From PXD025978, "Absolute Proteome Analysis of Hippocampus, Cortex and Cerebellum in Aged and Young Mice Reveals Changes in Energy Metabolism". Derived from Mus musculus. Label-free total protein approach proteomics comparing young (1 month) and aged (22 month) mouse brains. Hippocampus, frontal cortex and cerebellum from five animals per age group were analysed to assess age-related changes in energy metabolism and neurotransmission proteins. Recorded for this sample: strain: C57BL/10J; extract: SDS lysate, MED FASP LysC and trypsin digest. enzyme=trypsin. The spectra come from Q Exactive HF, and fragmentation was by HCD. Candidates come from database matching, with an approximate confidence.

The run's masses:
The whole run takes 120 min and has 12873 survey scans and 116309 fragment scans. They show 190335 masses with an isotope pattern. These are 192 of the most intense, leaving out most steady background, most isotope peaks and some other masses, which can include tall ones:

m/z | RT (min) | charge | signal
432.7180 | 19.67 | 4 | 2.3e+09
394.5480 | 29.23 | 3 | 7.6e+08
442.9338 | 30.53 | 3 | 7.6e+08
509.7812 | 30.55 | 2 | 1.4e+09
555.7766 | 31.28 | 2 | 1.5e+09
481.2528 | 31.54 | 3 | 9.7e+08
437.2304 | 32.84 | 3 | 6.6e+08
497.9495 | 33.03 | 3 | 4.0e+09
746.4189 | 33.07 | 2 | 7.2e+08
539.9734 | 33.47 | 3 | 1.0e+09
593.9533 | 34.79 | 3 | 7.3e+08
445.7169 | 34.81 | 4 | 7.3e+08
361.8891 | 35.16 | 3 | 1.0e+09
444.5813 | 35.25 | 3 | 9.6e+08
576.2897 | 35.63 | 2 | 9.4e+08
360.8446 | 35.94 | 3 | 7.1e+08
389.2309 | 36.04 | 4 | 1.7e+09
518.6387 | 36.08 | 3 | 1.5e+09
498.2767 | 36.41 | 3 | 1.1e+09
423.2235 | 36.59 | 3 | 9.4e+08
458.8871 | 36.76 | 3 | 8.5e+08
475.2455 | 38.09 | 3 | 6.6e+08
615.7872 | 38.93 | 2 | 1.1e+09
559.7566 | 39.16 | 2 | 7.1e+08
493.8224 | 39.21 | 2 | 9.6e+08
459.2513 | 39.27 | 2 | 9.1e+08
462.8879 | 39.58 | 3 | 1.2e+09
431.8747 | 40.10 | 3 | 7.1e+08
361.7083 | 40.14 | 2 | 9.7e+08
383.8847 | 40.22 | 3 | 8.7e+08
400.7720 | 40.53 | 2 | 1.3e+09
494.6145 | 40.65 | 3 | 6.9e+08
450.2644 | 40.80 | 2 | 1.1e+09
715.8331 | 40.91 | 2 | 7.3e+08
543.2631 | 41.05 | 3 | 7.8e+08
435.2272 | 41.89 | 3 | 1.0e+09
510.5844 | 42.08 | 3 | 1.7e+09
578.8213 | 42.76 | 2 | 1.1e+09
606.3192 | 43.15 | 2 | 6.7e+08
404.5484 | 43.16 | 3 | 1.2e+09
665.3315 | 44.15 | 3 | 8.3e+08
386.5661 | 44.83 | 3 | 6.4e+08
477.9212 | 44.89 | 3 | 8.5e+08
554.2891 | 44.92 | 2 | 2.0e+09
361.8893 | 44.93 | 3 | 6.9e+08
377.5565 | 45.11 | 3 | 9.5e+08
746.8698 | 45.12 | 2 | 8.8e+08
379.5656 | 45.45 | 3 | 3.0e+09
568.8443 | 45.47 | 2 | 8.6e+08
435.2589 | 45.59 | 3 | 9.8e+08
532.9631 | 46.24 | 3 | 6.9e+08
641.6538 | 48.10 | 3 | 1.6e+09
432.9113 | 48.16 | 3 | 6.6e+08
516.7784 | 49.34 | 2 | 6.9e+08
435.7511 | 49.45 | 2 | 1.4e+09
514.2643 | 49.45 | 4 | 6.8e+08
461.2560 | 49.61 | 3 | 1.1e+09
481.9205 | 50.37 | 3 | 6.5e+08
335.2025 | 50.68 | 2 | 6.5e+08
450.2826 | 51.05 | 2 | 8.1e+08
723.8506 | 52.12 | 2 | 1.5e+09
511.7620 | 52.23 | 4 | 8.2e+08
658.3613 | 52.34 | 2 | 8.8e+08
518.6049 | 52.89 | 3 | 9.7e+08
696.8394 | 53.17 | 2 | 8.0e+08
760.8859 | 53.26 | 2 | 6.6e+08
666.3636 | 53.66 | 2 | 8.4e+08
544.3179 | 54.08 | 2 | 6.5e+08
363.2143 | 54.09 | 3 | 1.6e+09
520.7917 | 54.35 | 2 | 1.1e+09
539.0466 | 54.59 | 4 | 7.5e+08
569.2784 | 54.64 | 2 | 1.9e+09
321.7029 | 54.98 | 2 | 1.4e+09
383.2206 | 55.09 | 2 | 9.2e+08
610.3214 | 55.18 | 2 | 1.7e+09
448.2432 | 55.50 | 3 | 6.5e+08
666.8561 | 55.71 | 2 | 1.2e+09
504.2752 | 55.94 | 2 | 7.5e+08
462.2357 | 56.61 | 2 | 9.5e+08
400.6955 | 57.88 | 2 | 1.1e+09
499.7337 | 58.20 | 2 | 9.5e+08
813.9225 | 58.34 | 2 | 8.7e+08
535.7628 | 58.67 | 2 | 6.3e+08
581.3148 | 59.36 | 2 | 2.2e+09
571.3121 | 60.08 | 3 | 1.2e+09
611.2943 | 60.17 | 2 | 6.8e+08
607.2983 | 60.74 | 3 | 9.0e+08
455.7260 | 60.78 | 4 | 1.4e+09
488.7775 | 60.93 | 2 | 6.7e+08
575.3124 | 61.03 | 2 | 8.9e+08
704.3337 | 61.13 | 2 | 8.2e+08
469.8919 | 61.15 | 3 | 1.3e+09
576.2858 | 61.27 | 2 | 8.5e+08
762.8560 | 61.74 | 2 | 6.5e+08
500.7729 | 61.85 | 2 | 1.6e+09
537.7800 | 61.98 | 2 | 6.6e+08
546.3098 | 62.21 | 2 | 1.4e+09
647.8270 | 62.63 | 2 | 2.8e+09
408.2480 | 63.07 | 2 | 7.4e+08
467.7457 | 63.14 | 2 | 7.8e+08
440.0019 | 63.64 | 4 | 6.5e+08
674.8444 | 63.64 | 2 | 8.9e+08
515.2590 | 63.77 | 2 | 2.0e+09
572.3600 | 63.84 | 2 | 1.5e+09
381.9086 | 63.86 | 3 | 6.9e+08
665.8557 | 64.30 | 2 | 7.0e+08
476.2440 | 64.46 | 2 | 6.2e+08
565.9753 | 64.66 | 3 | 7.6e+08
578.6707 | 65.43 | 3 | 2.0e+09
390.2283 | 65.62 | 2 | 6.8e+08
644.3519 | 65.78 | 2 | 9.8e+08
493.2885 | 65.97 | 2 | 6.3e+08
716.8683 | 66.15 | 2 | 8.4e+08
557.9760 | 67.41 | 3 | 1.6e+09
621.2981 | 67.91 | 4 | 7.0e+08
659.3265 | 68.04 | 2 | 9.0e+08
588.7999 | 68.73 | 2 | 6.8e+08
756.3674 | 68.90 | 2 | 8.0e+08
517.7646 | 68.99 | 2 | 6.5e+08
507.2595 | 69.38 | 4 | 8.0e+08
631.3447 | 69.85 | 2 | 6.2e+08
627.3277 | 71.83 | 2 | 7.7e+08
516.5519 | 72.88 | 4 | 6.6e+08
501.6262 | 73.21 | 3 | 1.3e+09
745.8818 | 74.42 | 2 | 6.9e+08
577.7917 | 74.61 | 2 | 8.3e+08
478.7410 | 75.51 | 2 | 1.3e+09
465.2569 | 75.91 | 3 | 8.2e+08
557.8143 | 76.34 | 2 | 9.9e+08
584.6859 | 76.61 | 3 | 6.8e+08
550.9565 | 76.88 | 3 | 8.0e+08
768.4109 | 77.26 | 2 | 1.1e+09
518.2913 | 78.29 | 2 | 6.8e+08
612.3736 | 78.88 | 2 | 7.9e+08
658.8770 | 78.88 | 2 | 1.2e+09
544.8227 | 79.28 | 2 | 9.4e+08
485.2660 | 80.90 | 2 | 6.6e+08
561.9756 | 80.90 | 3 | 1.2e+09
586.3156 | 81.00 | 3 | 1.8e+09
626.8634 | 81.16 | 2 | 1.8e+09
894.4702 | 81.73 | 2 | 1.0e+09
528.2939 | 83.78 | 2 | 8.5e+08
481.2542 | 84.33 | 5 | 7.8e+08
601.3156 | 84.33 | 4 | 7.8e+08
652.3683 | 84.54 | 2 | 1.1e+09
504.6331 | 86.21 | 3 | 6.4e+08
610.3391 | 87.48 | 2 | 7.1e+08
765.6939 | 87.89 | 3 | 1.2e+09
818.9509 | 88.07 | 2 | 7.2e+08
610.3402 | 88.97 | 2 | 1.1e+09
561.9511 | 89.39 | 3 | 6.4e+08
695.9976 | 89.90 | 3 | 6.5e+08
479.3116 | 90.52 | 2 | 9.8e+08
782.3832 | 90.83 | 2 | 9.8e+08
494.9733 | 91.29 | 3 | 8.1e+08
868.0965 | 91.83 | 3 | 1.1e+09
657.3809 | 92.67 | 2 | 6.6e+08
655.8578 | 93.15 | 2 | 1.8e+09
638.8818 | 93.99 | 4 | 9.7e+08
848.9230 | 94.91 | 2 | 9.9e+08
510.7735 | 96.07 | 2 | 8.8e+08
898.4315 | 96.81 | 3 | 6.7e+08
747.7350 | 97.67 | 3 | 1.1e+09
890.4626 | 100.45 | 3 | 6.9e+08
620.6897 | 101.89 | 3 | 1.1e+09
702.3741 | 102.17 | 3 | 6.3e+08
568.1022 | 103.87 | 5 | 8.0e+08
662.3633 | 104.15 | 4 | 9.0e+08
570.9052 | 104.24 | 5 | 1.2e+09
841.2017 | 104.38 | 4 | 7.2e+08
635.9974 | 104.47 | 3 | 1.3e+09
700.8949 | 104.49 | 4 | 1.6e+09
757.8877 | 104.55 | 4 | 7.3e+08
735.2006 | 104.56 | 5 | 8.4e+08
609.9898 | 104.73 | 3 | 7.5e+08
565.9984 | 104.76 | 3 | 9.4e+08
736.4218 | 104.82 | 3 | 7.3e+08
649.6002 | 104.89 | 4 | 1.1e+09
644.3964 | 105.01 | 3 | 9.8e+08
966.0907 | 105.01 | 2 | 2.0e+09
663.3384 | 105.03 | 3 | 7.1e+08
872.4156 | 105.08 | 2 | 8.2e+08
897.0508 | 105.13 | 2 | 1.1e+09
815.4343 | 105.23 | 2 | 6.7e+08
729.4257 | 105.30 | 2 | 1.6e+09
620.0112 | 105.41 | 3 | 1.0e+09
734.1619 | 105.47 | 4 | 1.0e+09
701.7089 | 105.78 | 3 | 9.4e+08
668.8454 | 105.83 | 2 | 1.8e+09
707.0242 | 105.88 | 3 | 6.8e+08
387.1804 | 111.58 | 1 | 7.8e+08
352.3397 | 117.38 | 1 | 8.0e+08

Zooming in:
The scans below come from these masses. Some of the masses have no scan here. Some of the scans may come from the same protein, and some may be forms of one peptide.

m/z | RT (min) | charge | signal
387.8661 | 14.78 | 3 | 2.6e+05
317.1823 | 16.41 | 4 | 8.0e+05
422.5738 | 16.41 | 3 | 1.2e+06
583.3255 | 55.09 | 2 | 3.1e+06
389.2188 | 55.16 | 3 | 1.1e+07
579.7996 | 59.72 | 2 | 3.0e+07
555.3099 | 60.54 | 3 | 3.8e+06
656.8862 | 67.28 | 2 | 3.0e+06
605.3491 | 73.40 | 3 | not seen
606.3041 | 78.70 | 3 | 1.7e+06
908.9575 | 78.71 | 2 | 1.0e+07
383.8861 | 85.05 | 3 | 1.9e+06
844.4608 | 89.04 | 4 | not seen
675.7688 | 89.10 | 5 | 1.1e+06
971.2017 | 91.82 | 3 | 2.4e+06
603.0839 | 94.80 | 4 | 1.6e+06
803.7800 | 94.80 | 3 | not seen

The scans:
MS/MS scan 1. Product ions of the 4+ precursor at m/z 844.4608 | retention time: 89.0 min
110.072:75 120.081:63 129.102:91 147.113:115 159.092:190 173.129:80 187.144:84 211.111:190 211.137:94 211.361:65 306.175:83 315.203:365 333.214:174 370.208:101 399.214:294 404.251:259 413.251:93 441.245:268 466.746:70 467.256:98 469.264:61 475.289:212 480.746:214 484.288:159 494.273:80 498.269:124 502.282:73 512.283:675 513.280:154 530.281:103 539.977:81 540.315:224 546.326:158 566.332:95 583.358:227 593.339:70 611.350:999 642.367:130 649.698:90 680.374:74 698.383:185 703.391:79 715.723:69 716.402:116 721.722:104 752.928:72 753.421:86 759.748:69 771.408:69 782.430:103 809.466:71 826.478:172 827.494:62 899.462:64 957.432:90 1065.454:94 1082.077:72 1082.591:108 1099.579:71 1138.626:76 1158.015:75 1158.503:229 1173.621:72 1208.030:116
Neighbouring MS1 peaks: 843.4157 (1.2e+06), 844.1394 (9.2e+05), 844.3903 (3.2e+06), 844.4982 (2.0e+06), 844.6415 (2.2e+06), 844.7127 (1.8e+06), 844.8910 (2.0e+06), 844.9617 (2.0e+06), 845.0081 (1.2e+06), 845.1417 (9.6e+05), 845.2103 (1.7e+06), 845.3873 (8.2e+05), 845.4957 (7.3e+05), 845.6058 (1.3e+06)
What each peak is:
mz,ion
147.113,y1 +K
315.203,y3 +PA
642.367,y6 +PMV
771.408,y7 +E
899.462,y8 +Q
1099.579,y10 +SL
703.391,b13++
469.264,b13+++
752.928,b14++ +V
502.282,b14+++
809.466,b15++ +L
539.977,b15+++
611.350,b17+++ +LT
649.698,b18+++ +D
1082.077,b20++ +SE
721.722,b20+++
1138.626,b21++ +L
129.102,y1-H2O
498.269,y9-NH3++
1173.621,b22-NH3++
110.072,H immonium
Proposed sequence: GRLIQLSRDATGHVLLTDSELSLQEPMVPAK, good, 90%
Source protein: Liprin-alpha 4 (Ppfia4, B8QI36)

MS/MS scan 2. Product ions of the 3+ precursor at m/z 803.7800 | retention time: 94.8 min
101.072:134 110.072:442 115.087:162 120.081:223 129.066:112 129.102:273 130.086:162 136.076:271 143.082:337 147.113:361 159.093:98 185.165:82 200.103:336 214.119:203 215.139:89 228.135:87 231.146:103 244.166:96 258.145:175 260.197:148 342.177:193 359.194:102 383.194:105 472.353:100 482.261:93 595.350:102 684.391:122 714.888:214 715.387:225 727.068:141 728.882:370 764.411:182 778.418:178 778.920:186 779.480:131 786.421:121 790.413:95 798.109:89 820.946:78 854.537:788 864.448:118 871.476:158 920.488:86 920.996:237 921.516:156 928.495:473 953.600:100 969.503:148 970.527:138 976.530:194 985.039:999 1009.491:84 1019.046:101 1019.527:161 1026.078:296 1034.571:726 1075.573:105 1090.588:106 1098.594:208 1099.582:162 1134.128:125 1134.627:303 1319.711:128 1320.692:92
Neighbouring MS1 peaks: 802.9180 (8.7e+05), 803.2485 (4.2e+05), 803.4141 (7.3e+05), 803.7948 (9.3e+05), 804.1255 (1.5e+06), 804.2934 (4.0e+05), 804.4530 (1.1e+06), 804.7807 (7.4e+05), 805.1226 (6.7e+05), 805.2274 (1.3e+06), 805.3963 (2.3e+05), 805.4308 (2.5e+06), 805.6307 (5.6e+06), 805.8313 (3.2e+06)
What each peak is:
mz,ion
147.113,y1 +K
779.480,y6
764.411,y11++
820.946,y12++ +L
871.476,y13++ +T
928.495,y14++ +N
985.039,y15++ +L
1034.571,y16++ +V
1098.594,y17++ +Q
1134.128,y18++ +A
143.082,b2 +AA
214.119,b3 +A
342.177,b4 +Q
129.102,y1-H2O
130.086,y1-NH3
976.530,y15-NH3++
115.087,a2
101.072,Q immonium
136.076,Y immonium
159.093,W immonium
1134.627,y18++ 13C
Proposed sequence: AAAQVLNTLWQYRDLRSIYK, good, 85% or something else, speculative, 15%
Source protein: Plakophilin-4 (Pkp4, Q68FH0)

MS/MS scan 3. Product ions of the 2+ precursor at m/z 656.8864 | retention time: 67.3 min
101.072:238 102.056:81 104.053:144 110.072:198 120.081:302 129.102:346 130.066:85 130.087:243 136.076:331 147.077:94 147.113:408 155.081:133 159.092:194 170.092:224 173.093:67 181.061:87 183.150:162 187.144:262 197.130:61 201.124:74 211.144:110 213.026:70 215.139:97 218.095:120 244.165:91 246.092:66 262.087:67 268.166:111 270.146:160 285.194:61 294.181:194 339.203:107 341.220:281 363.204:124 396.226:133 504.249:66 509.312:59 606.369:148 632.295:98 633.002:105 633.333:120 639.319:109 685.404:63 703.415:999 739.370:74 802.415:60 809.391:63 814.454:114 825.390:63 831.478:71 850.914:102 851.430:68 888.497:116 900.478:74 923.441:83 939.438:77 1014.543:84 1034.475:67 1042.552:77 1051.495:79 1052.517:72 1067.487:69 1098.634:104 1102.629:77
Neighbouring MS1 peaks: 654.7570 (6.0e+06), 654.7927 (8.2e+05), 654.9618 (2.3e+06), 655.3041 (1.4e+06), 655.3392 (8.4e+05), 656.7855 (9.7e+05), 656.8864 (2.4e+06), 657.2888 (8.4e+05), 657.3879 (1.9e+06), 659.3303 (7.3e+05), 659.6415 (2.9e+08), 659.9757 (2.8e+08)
What each peak is:
mz,ion
147.113,y1 +K
244.165,y2 +P
341.220,y3 +P
509.312,y5 +PA
606.369,y6 +P
703.415,y7 +P
831.478,y8 +Q
1098.634,y11 +GPL
215.139,b2 +TL
129.102,y1-H2O
130.087,y1-NH3
814.454,y8-NH3
197.130,b2-H2O
187.144,a2
268.166,int LGP
339.203,int PLQ
363.204,int PPPA
396.226,int GPLQ
101.072,Q immonium
Proposed sequence: TLGPLQPPPAPPK, firm, 99%
Source protein: Liprin-alpha 4 (Ppfia4, B8QI36)

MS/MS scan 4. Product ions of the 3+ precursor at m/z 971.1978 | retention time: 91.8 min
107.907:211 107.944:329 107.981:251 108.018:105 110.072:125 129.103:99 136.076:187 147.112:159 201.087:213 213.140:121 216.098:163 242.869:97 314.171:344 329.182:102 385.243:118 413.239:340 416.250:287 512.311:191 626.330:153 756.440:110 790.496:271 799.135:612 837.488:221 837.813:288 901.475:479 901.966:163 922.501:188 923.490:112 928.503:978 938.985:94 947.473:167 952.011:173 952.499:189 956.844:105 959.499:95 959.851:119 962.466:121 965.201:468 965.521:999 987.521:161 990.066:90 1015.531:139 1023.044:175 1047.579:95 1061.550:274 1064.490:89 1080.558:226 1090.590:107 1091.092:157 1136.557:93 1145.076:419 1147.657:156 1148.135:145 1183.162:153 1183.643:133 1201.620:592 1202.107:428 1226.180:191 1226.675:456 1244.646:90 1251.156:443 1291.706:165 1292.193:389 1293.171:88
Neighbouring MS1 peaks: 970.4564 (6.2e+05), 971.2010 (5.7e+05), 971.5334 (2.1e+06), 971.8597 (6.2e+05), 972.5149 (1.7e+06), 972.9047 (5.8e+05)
What each peak is:
mz,ion
147.112,y1 +K
990.066,y17++
1047.579,y18++ +D
1091.092,y19++ +S
1147.657,y20++ +L
1183.162,y21++ +A
1226.675,y22++ +S
1292.193,y23++ +M
216.098,b3 +SGA
329.182,b4 +I
901.966,b17++
129.103,y1-H2O
922.501,y8-NH3
965.201,p-H2O+++
965.521,p-NH3+++
110.072,H immonium
Proposed sequence: SGAIMSALSDTEIQREIGISN[+0.9840]ALHRLK, tentative, 60% or SGAIMSALSDTEIQ[+0.9840]REIGISNALHRLK, speculative, 20% or something else, speculative, 20%
Source protein: Liprin-alpha 4 (Ppfia4, B8QI36), if the peptide is right

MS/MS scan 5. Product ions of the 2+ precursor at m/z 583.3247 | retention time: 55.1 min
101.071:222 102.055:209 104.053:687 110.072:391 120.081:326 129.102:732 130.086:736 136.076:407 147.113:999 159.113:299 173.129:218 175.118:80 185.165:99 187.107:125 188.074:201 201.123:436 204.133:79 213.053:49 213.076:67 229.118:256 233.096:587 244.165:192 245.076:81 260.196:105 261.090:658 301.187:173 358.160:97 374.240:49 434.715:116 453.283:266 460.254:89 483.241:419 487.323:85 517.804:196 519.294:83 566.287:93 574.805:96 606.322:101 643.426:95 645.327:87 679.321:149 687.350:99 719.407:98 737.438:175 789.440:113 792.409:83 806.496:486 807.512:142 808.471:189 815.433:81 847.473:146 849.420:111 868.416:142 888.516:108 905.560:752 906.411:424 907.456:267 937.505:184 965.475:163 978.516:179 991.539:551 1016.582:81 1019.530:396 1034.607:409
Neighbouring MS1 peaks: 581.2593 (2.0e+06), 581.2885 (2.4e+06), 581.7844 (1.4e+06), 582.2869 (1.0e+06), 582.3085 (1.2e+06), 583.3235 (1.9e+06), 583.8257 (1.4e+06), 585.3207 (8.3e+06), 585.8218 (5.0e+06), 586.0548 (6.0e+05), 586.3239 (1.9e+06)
What each peak is:
mz,ion
147.113,y1 +K
260.196,y2 +I
374.240,y4 +GG
487.323,y5 +L
244.165,y5++
643.426,y6 +R
806.496,y7 +Y
905.560,y8 +V
453.283,y8++
1034.607,y9 +E
517.804,y9++
261.090,b2 +ME
679.321,b5 +VYR
792.409,b6 +L
849.420,b7 +G
1019.530,b9 +GI
129.102,y1-H2O
130.086,y1-NH3
1016.582,y9-H2O
233.096,a2
991.539,a9
574.805,p-NH3++
201.123,int EV-CO
229.118,int EV
102.055,E immonium
104.053,M immonium
136.076,Y immonium
Proposed sequence: MEVYRLGGIK, firm, 99%
Source protein: Plakophilin-4 (Pkp4, Q68FH0)

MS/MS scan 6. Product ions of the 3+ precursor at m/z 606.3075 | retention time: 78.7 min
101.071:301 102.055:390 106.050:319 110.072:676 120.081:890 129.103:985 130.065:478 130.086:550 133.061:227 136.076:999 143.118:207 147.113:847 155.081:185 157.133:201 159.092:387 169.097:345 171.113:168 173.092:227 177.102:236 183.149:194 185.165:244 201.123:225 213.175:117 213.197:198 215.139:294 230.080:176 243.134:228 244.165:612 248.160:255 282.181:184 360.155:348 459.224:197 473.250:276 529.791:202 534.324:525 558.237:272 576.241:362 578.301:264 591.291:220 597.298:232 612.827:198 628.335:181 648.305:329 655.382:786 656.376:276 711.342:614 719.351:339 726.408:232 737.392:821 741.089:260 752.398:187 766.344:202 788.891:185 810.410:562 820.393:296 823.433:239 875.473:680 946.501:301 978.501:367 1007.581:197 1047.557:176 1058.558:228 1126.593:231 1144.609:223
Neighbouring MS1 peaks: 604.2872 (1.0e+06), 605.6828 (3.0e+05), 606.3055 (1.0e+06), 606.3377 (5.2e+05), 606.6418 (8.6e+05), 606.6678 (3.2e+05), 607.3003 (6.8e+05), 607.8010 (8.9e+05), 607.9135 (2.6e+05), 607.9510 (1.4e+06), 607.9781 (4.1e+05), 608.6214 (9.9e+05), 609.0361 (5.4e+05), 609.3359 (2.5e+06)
What each peak is:
mz,ion
106.050,y1 +S
875.473,y8
946.501,y9 +A
1047.557,y10 +T
1144.609,y11 +P
576.241,b6
1126.593,y11-H2O
612.827,y12-NH3++
558.237,b6-H2O
101.071,a1
159.092,W immonium
Proposed sequence: QMATSGPPTAGGLRWTVS, good, 90%
Source protein: Small VCP/p97-interacting protein (Svip, Q3UZP4)

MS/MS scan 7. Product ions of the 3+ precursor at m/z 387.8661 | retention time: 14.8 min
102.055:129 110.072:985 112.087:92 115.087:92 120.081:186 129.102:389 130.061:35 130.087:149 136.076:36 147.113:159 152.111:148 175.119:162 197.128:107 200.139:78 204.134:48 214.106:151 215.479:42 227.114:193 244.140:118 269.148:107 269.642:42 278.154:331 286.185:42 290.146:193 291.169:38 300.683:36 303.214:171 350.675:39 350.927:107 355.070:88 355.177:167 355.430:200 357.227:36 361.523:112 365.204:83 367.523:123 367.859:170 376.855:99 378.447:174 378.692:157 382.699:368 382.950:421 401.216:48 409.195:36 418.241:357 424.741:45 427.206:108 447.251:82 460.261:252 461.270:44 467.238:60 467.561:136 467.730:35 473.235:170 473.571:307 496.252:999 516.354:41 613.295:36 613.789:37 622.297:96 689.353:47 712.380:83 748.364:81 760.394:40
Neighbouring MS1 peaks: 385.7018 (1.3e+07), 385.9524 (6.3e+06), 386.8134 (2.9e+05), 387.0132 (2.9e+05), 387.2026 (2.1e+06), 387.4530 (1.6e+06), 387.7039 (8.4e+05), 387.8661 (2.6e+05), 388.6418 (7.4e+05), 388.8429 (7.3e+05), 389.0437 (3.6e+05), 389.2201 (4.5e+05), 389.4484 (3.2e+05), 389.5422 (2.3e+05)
What each peak is:
mz,ion
147.113,y1 +K
303.214,y2 +R
152.111,y2++
689.353,y6
760.394,y7 +A
467.730,y9++ +SS
473.235,b5
129.102,y1-H2O
130.087,y1-NH3
286.185,y2-NH3
357.227,y3-NH3
200.139,a2
102.055,E immonium
112.087,R-NH3 immonium
Proposed sequence: NLSSAGEEARK, good, 90%
Source protein: Plakophilin-4 (Pkp4, Q68FH0)

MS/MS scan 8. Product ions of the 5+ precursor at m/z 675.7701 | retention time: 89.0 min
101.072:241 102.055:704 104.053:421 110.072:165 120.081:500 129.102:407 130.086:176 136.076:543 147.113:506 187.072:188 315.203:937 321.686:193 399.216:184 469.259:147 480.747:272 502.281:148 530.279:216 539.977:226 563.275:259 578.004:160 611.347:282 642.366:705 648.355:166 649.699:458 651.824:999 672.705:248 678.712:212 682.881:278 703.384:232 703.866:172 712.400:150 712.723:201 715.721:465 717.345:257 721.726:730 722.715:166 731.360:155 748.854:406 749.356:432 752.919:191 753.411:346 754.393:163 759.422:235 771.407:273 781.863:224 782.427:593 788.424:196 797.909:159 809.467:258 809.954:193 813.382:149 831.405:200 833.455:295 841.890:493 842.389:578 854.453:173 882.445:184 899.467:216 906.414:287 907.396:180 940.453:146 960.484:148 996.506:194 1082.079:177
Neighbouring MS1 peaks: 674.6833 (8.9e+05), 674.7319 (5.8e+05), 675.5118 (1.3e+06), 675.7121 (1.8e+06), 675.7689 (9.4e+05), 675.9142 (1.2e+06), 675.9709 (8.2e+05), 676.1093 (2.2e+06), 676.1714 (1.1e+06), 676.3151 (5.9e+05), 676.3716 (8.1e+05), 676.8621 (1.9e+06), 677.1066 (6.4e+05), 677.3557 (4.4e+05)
Same neutral mass as scan 1, at another charge and at about the same time. Shared peaks include that scan's b18+++, b20++, b20+++, y1, y3, y6, y7 and y8.
What each peak is:
mz,ion
147.113,y1 +K
315.203,y3 +PA
642.366,y6 +PMV
321.686,y6++
771.407,y7 +E
899.467,y8 +Q
703.384,b13++
469.259,b13+++
752.919,b14++ +V
502.281,b14+++
809.467,b15++ +L
539.977,b15+++
611.347,b17+++ +LT
649.699,b18+++ +D
678.712,b19+++ +S
1082.079,b20++ +E
721.726,b20+++
759.422,b21+++ +L
788.424,b22+++ +S
129.102,y1-H2O
130.086,y1-NH3
753.411,y7-H2O
754.393,y7-NH3
882.445,y8-NH3
101.072,Q immonium
102.055,E immonium
104.053,M immonium
110.072,H immonium
Proposed sequence: GRLIQLSRDATGHVLLTDSELSLQEPMVPAK, good, 90%
Source protein: Liprin-alpha 4 (Ppfia4, B8QI36)

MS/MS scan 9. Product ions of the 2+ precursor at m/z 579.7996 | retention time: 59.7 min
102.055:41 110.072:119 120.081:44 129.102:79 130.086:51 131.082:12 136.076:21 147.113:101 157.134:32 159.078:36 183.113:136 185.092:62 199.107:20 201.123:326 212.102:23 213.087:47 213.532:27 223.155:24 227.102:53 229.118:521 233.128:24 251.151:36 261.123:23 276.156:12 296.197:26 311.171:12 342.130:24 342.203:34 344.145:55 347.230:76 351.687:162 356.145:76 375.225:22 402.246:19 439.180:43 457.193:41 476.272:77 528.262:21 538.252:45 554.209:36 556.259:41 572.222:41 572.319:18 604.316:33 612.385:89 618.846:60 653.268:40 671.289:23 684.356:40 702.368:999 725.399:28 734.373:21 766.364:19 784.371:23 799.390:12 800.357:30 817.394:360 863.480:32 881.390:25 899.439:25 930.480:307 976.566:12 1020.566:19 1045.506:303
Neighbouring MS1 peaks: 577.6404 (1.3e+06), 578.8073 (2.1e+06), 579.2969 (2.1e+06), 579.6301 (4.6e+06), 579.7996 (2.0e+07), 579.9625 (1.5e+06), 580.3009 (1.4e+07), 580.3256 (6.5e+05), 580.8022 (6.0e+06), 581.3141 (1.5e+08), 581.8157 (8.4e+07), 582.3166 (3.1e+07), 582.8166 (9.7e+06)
What each peak is:
mz,ion
147.113,y1 +K
347.230,y3 +TV
476.272,y4 +E
702.368,y6 +PE
351.687,y6++
817.394,y7 +D
930.480,y8 +I
1045.506,y9 +D
229.118,b2 +ID
342.203,b3 +I
129.102,y1-H2O
130.086,y1-NH3
684.356,y6-H2O
799.390,y7-H2O
201.123,a2
199.107,int PE-CO
227.102,int PE
344.145,int DID
356.145,int PEE
457.193,int PEET
556.259,int PEETV
102.055,E immonium
Proposed sequence: IDIDPEETVK, good, 95%
Source protein: UV excision repair protein RAD23 homolog B (Rad23b, P54728)
Another precursor seems to contribute: DPEGTPYINHPIGVAR, charge 3, m/z 579.30; its peaks: b2 213.087, b3 342.130, y4 402.246, y6 612.385, y8 863.480, y9 976.566

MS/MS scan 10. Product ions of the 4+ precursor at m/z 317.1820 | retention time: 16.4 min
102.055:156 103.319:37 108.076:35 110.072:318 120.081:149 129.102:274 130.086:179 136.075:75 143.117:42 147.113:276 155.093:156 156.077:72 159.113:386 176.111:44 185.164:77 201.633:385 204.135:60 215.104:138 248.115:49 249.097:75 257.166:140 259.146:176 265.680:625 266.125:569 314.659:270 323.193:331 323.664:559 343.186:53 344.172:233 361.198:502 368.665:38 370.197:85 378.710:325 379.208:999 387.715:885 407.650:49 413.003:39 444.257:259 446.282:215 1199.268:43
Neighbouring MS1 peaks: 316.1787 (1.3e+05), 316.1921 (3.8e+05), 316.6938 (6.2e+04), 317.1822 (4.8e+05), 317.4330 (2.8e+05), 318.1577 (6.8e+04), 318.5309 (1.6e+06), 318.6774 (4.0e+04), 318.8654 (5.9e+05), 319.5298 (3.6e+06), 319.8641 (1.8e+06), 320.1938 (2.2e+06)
What each peak is:
mz,ion
147.113,y1 +K
265.680,y4++ +ARR
323.193,y5++ +D
387.715,y6++ +E
444.257,y7++ +L
266.125,b2 +HQ
379.208,b3 +L
129.102,y1-H2O
130.086,y1-NH3
257.166,y4-NH3++
378.710,y6-H2O++
248.115,b2-H2O
249.097,b2-NH3
361.198,b3-H2O
102.055,E immonium
110.072,H immonium
Proposed sequence: HQLLEDARRK, firm, 99%
Source protein: Liprin-alpha 4 (Ppfia4, B8QI36)

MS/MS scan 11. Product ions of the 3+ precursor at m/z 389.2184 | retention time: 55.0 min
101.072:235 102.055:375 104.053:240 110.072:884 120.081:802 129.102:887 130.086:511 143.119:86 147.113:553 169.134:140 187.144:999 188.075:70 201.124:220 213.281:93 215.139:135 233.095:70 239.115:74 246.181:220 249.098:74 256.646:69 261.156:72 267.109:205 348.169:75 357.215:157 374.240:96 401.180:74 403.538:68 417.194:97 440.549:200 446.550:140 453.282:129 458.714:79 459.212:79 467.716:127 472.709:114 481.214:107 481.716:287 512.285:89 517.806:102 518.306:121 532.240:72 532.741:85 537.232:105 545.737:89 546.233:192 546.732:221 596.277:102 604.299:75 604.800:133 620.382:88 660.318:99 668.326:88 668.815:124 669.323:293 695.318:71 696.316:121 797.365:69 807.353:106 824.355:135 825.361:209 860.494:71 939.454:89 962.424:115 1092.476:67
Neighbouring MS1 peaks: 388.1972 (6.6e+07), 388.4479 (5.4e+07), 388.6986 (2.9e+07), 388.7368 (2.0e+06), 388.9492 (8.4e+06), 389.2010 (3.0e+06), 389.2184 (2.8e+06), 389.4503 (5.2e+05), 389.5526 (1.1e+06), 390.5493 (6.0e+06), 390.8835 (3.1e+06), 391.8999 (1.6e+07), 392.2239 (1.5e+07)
The same neutral mass as scan 5, at another charge and at about the same time. Recurring here: scan 5's y1, y4, y8++ and y9++.
What each peak is:
mz,ion
147.113,y1 +K
374.240,y4 +GGI
453.282,y8++
517.806,y9++ +E
129.102,y1-H2O
130.086,y1-NH3
357.215,y4-NH3
233.095,a2
102.055,E immonium
104.053,M immonium
518.306,y9++ 13C
Proposed sequence: MEVYRLGGIK, good, 90%
Source protein: Plakophilin-4 (Pkp4, Q68FH0)

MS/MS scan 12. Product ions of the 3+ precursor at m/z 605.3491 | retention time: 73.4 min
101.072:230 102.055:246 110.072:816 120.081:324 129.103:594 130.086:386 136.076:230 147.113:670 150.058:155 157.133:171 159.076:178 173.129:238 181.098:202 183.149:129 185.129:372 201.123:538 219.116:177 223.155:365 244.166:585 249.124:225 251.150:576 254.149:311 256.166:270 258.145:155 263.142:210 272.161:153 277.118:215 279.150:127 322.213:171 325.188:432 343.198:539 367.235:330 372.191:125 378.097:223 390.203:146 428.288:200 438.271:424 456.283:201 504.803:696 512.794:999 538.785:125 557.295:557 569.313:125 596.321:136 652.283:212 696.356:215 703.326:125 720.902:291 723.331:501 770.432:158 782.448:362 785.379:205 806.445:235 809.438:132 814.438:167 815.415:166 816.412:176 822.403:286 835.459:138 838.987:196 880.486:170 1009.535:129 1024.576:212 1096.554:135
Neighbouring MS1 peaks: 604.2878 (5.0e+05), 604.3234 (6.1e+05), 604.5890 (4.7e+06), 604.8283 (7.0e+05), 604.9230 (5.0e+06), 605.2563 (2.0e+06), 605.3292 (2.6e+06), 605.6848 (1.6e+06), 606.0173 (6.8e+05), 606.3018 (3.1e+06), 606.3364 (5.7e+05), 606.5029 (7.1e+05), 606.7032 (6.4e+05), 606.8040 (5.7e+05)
What each peak is:
mz,ion
147.113,y1 +K
504.803,y8++
782.448,y13++
838.987,y14++ +L
251.150,b2 +HL
806.445,b7
720.902,b12++
770.432,b13++ +V
129.103,y1-H2O
130.086,y1-NH3
258.145,y2-NH3
223.155,a2
101.072,Q immonium
102.055,E immonium
110.072,H immonium
Proposed sequence: HLVDLLDHRVLEVQK, good, 90%
Source protein: Plakophilin-4 (Pkp4, Q68FH0)

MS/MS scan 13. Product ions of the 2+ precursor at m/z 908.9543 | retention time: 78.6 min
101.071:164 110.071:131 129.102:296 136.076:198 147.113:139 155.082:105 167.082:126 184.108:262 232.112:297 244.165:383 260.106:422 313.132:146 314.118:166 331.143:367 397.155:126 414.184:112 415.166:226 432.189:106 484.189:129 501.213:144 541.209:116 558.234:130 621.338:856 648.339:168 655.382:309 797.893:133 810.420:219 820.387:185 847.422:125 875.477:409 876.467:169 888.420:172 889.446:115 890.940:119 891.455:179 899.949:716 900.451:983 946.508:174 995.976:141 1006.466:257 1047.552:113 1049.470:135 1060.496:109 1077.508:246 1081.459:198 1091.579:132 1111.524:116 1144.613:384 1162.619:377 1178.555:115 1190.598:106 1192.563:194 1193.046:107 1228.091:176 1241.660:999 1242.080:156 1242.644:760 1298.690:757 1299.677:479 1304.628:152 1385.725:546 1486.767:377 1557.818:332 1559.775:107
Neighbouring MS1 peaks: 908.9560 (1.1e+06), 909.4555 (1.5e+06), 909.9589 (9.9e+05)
The same neutral mass as scan 6, in a different charge state and at about the same time. Shared peaks include that scan's y8, y9, y10 and y11.
What each peak is:
mz,ion
648.339,y5
875.477,y8 +GGL
946.508,y9 +A
1047.552,y10 +T
1144.613,y11 +P
1241.660,y12 +P
621.338,y12++
1298.690,y13 +G
1385.725,y14 +S
1486.767,y15 +T
1557.818,y16 +A
260.106,b2 +QM
331.143,b3 +A
432.189,b4 +T
313.132,b3-H2O
314.118,b3-NH3
414.184,b4-H2O
415.166,b4-NH3
501.213,b5-H2O
558.234,b6-H2O
797.893,b16-H2O++
847.422,b17-H2O++
101.071,a1
232.112,a2
899.949,p-H2O++
900.451,p-NH3++
155.082,int GP
Proposed sequence: QMATSGPPTAGGLRWTVS, firm, 99%
Source protein: Small VCP/p97-interacting protein (Svip, Q3UZP4)

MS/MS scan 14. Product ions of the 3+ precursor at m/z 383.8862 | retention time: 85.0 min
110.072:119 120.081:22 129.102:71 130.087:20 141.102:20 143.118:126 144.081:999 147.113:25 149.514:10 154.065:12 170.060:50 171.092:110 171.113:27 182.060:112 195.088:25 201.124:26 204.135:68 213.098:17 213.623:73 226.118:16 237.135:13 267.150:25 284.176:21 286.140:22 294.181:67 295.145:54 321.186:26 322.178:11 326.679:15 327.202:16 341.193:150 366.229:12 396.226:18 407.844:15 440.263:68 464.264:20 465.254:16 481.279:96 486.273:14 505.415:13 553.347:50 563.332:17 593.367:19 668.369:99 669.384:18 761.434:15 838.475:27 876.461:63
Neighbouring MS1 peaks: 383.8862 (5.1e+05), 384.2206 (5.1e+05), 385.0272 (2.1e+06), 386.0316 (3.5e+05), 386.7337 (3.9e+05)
What each peak is: no assignments
Proposed sequence: unknown

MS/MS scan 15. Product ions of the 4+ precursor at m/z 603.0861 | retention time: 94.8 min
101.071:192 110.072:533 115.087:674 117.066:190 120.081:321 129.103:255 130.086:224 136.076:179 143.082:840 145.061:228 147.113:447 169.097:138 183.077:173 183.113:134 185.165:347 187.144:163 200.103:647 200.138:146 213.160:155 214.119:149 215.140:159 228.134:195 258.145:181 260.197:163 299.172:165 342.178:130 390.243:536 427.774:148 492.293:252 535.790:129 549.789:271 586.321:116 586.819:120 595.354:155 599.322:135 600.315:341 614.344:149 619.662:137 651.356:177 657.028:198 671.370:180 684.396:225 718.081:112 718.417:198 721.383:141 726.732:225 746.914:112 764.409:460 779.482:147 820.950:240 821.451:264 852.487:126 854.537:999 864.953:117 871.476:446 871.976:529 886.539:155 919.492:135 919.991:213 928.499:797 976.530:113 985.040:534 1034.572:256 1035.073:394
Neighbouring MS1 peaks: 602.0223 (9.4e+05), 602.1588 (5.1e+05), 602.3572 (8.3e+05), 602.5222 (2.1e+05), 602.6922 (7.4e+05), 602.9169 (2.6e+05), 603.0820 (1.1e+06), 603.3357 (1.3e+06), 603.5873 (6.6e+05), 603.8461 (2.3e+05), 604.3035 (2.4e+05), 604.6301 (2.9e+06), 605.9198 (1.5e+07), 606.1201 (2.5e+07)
Same neutral mass as scan 2, in a different charge state and at about the same time. Recurring here: scan 2's y1, y6, y11++, y12++, y13++, y14++, y15++ and y16++.
What each peak is:
mz,ion
147.113,y1 +K
779.482,y6
390.243,y6++
671.370,y10++
764.409,y11++ +W
820.950,y12++ +L
871.476,y13++ +T
928.499,y14++ +N
985.040,y15++ +L
657.028,y15+++
1034.572,y16++ +V
143.082,b2 +AA
214.119,b3 +A
342.178,b4 +Q
129.103,y1-H2O
130.086,y1-NH3
919.492,y14-H2O++
919.991,y14-NH3++
976.530,y15-NH3++
115.087,a2
185.165,int VL-CO
187.144,int TL-CO
200.103,int AQ
213.160,int VL
215.140,int TL
228.134,int QV
299.172,int AQV
101.071,Q immonium
136.076,Y immonium
821.451,y12++ 13C
871.976,y13++ 13C
1035.073,y16++ 13C
Proposed sequence: AAAQVLNTLWQYRDLRSIYK, good, 90%
Source protein: Plakophilin-4 (Pkp4, Q68FH0)

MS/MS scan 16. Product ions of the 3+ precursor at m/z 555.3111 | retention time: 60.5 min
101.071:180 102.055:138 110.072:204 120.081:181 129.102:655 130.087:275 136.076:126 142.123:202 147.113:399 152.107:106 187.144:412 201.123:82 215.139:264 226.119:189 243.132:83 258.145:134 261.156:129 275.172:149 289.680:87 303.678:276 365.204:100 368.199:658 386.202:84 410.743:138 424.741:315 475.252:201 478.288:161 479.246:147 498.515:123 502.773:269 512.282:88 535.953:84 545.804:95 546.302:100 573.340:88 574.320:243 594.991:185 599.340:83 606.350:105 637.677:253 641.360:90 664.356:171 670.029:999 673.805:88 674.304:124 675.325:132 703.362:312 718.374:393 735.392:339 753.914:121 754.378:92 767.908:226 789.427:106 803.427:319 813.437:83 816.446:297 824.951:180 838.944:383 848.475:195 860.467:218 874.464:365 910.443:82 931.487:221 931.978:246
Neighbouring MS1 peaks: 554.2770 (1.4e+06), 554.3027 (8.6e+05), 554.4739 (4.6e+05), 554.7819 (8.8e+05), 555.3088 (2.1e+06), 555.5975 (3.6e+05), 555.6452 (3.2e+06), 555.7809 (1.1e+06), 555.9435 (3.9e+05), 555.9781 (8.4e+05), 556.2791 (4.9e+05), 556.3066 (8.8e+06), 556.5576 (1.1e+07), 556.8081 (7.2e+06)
What each peak is:
mz,ion
147.113,y1 +K
275.172,y2 +Q
475.252,y4 +AE
574.320,y5 +V
703.362,y6 +E
816.446,y7 +L
365.204,b3 +ARH
478.288,b4 +L
606.350,b5 +Q
303.678,b5++
735.392,b6 +E
368.199,b6++
848.475,b7 +L
424.741,b7++
545.804,b9++ +LE
129.102,y1-H2O
130.087,y1-NH3
258.145,y2-NH3
386.202,y3-H2O
641.360,y11-H2O++
101.071,Q immonium
102.055,E immonium
110.072,H immonium
546.302,b9++ 13C
Proposed sequence: ARHLQELLEVAEQK, firm, 99%
Source protein: Liprin-alpha 4 (Ppfia4, B8QI36)

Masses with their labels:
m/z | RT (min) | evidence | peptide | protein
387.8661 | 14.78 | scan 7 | NLSSAGEEARK | Pkp4
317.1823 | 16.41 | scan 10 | HQLLEDARRK | Ppfia4
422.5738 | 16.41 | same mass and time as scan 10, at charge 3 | HQLLEDARRK | Ppfia4
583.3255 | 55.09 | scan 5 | MEVYRLGGIK | Pkp4
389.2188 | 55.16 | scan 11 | MEVYRLGGIK | Pkp4
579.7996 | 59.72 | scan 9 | IDIDPEETVK | Rad23b
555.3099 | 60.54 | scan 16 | ARHLQELLEVAEQK | Ppfia4
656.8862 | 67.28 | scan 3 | TLGPLQPPPAPPK | Ppfia4
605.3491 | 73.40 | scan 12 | HLVDLLDHRVLEVQK | Pkp4
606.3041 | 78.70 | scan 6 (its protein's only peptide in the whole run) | QMATSGPPTAGGLRWTVS | Svip (rests on one peptide)
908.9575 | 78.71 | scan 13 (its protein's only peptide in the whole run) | QMATSGPPTAGGLRWTVS | Svip (rests on one peptide)
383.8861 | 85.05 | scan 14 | unassigned | -
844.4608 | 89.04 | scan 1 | GRLIQLSRDATGHVLLTDSELSLQEPMVPAK | Ppfia4
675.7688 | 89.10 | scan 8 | GRLIQLSRDATGHVLLTDSELSLQEPMVPAK | Ppfia4
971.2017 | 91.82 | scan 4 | SGAIMSALSDTEIQREIGISN[+0.9840]ALHRLK (uncertain) | Ppfia4, if the peptide is right
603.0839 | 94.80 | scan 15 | AAAQVLNTLWQYRDLRSIYK | Pkp4
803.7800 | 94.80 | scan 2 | AAAQVLNTLWQYRDLRSIYK | Pkp4

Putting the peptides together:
- Scans 1, 3, 8, 10 and 16: 4 peptides of Liprin-alpha 4 (Ppfia4, B8QI36). These scans cover residues 340-353, 768-798, 813-822 and 1151-1163 of its 1187 residues. Scan 4 may belong here too.
- Scans 2, 5, 7, 11, 12 and 15: 4 peptides of Plakophilin-4 (Pkp4, Q68FH0). These scans cover residues 563-587, 698-708 and 982-1001 of its 1190 residues.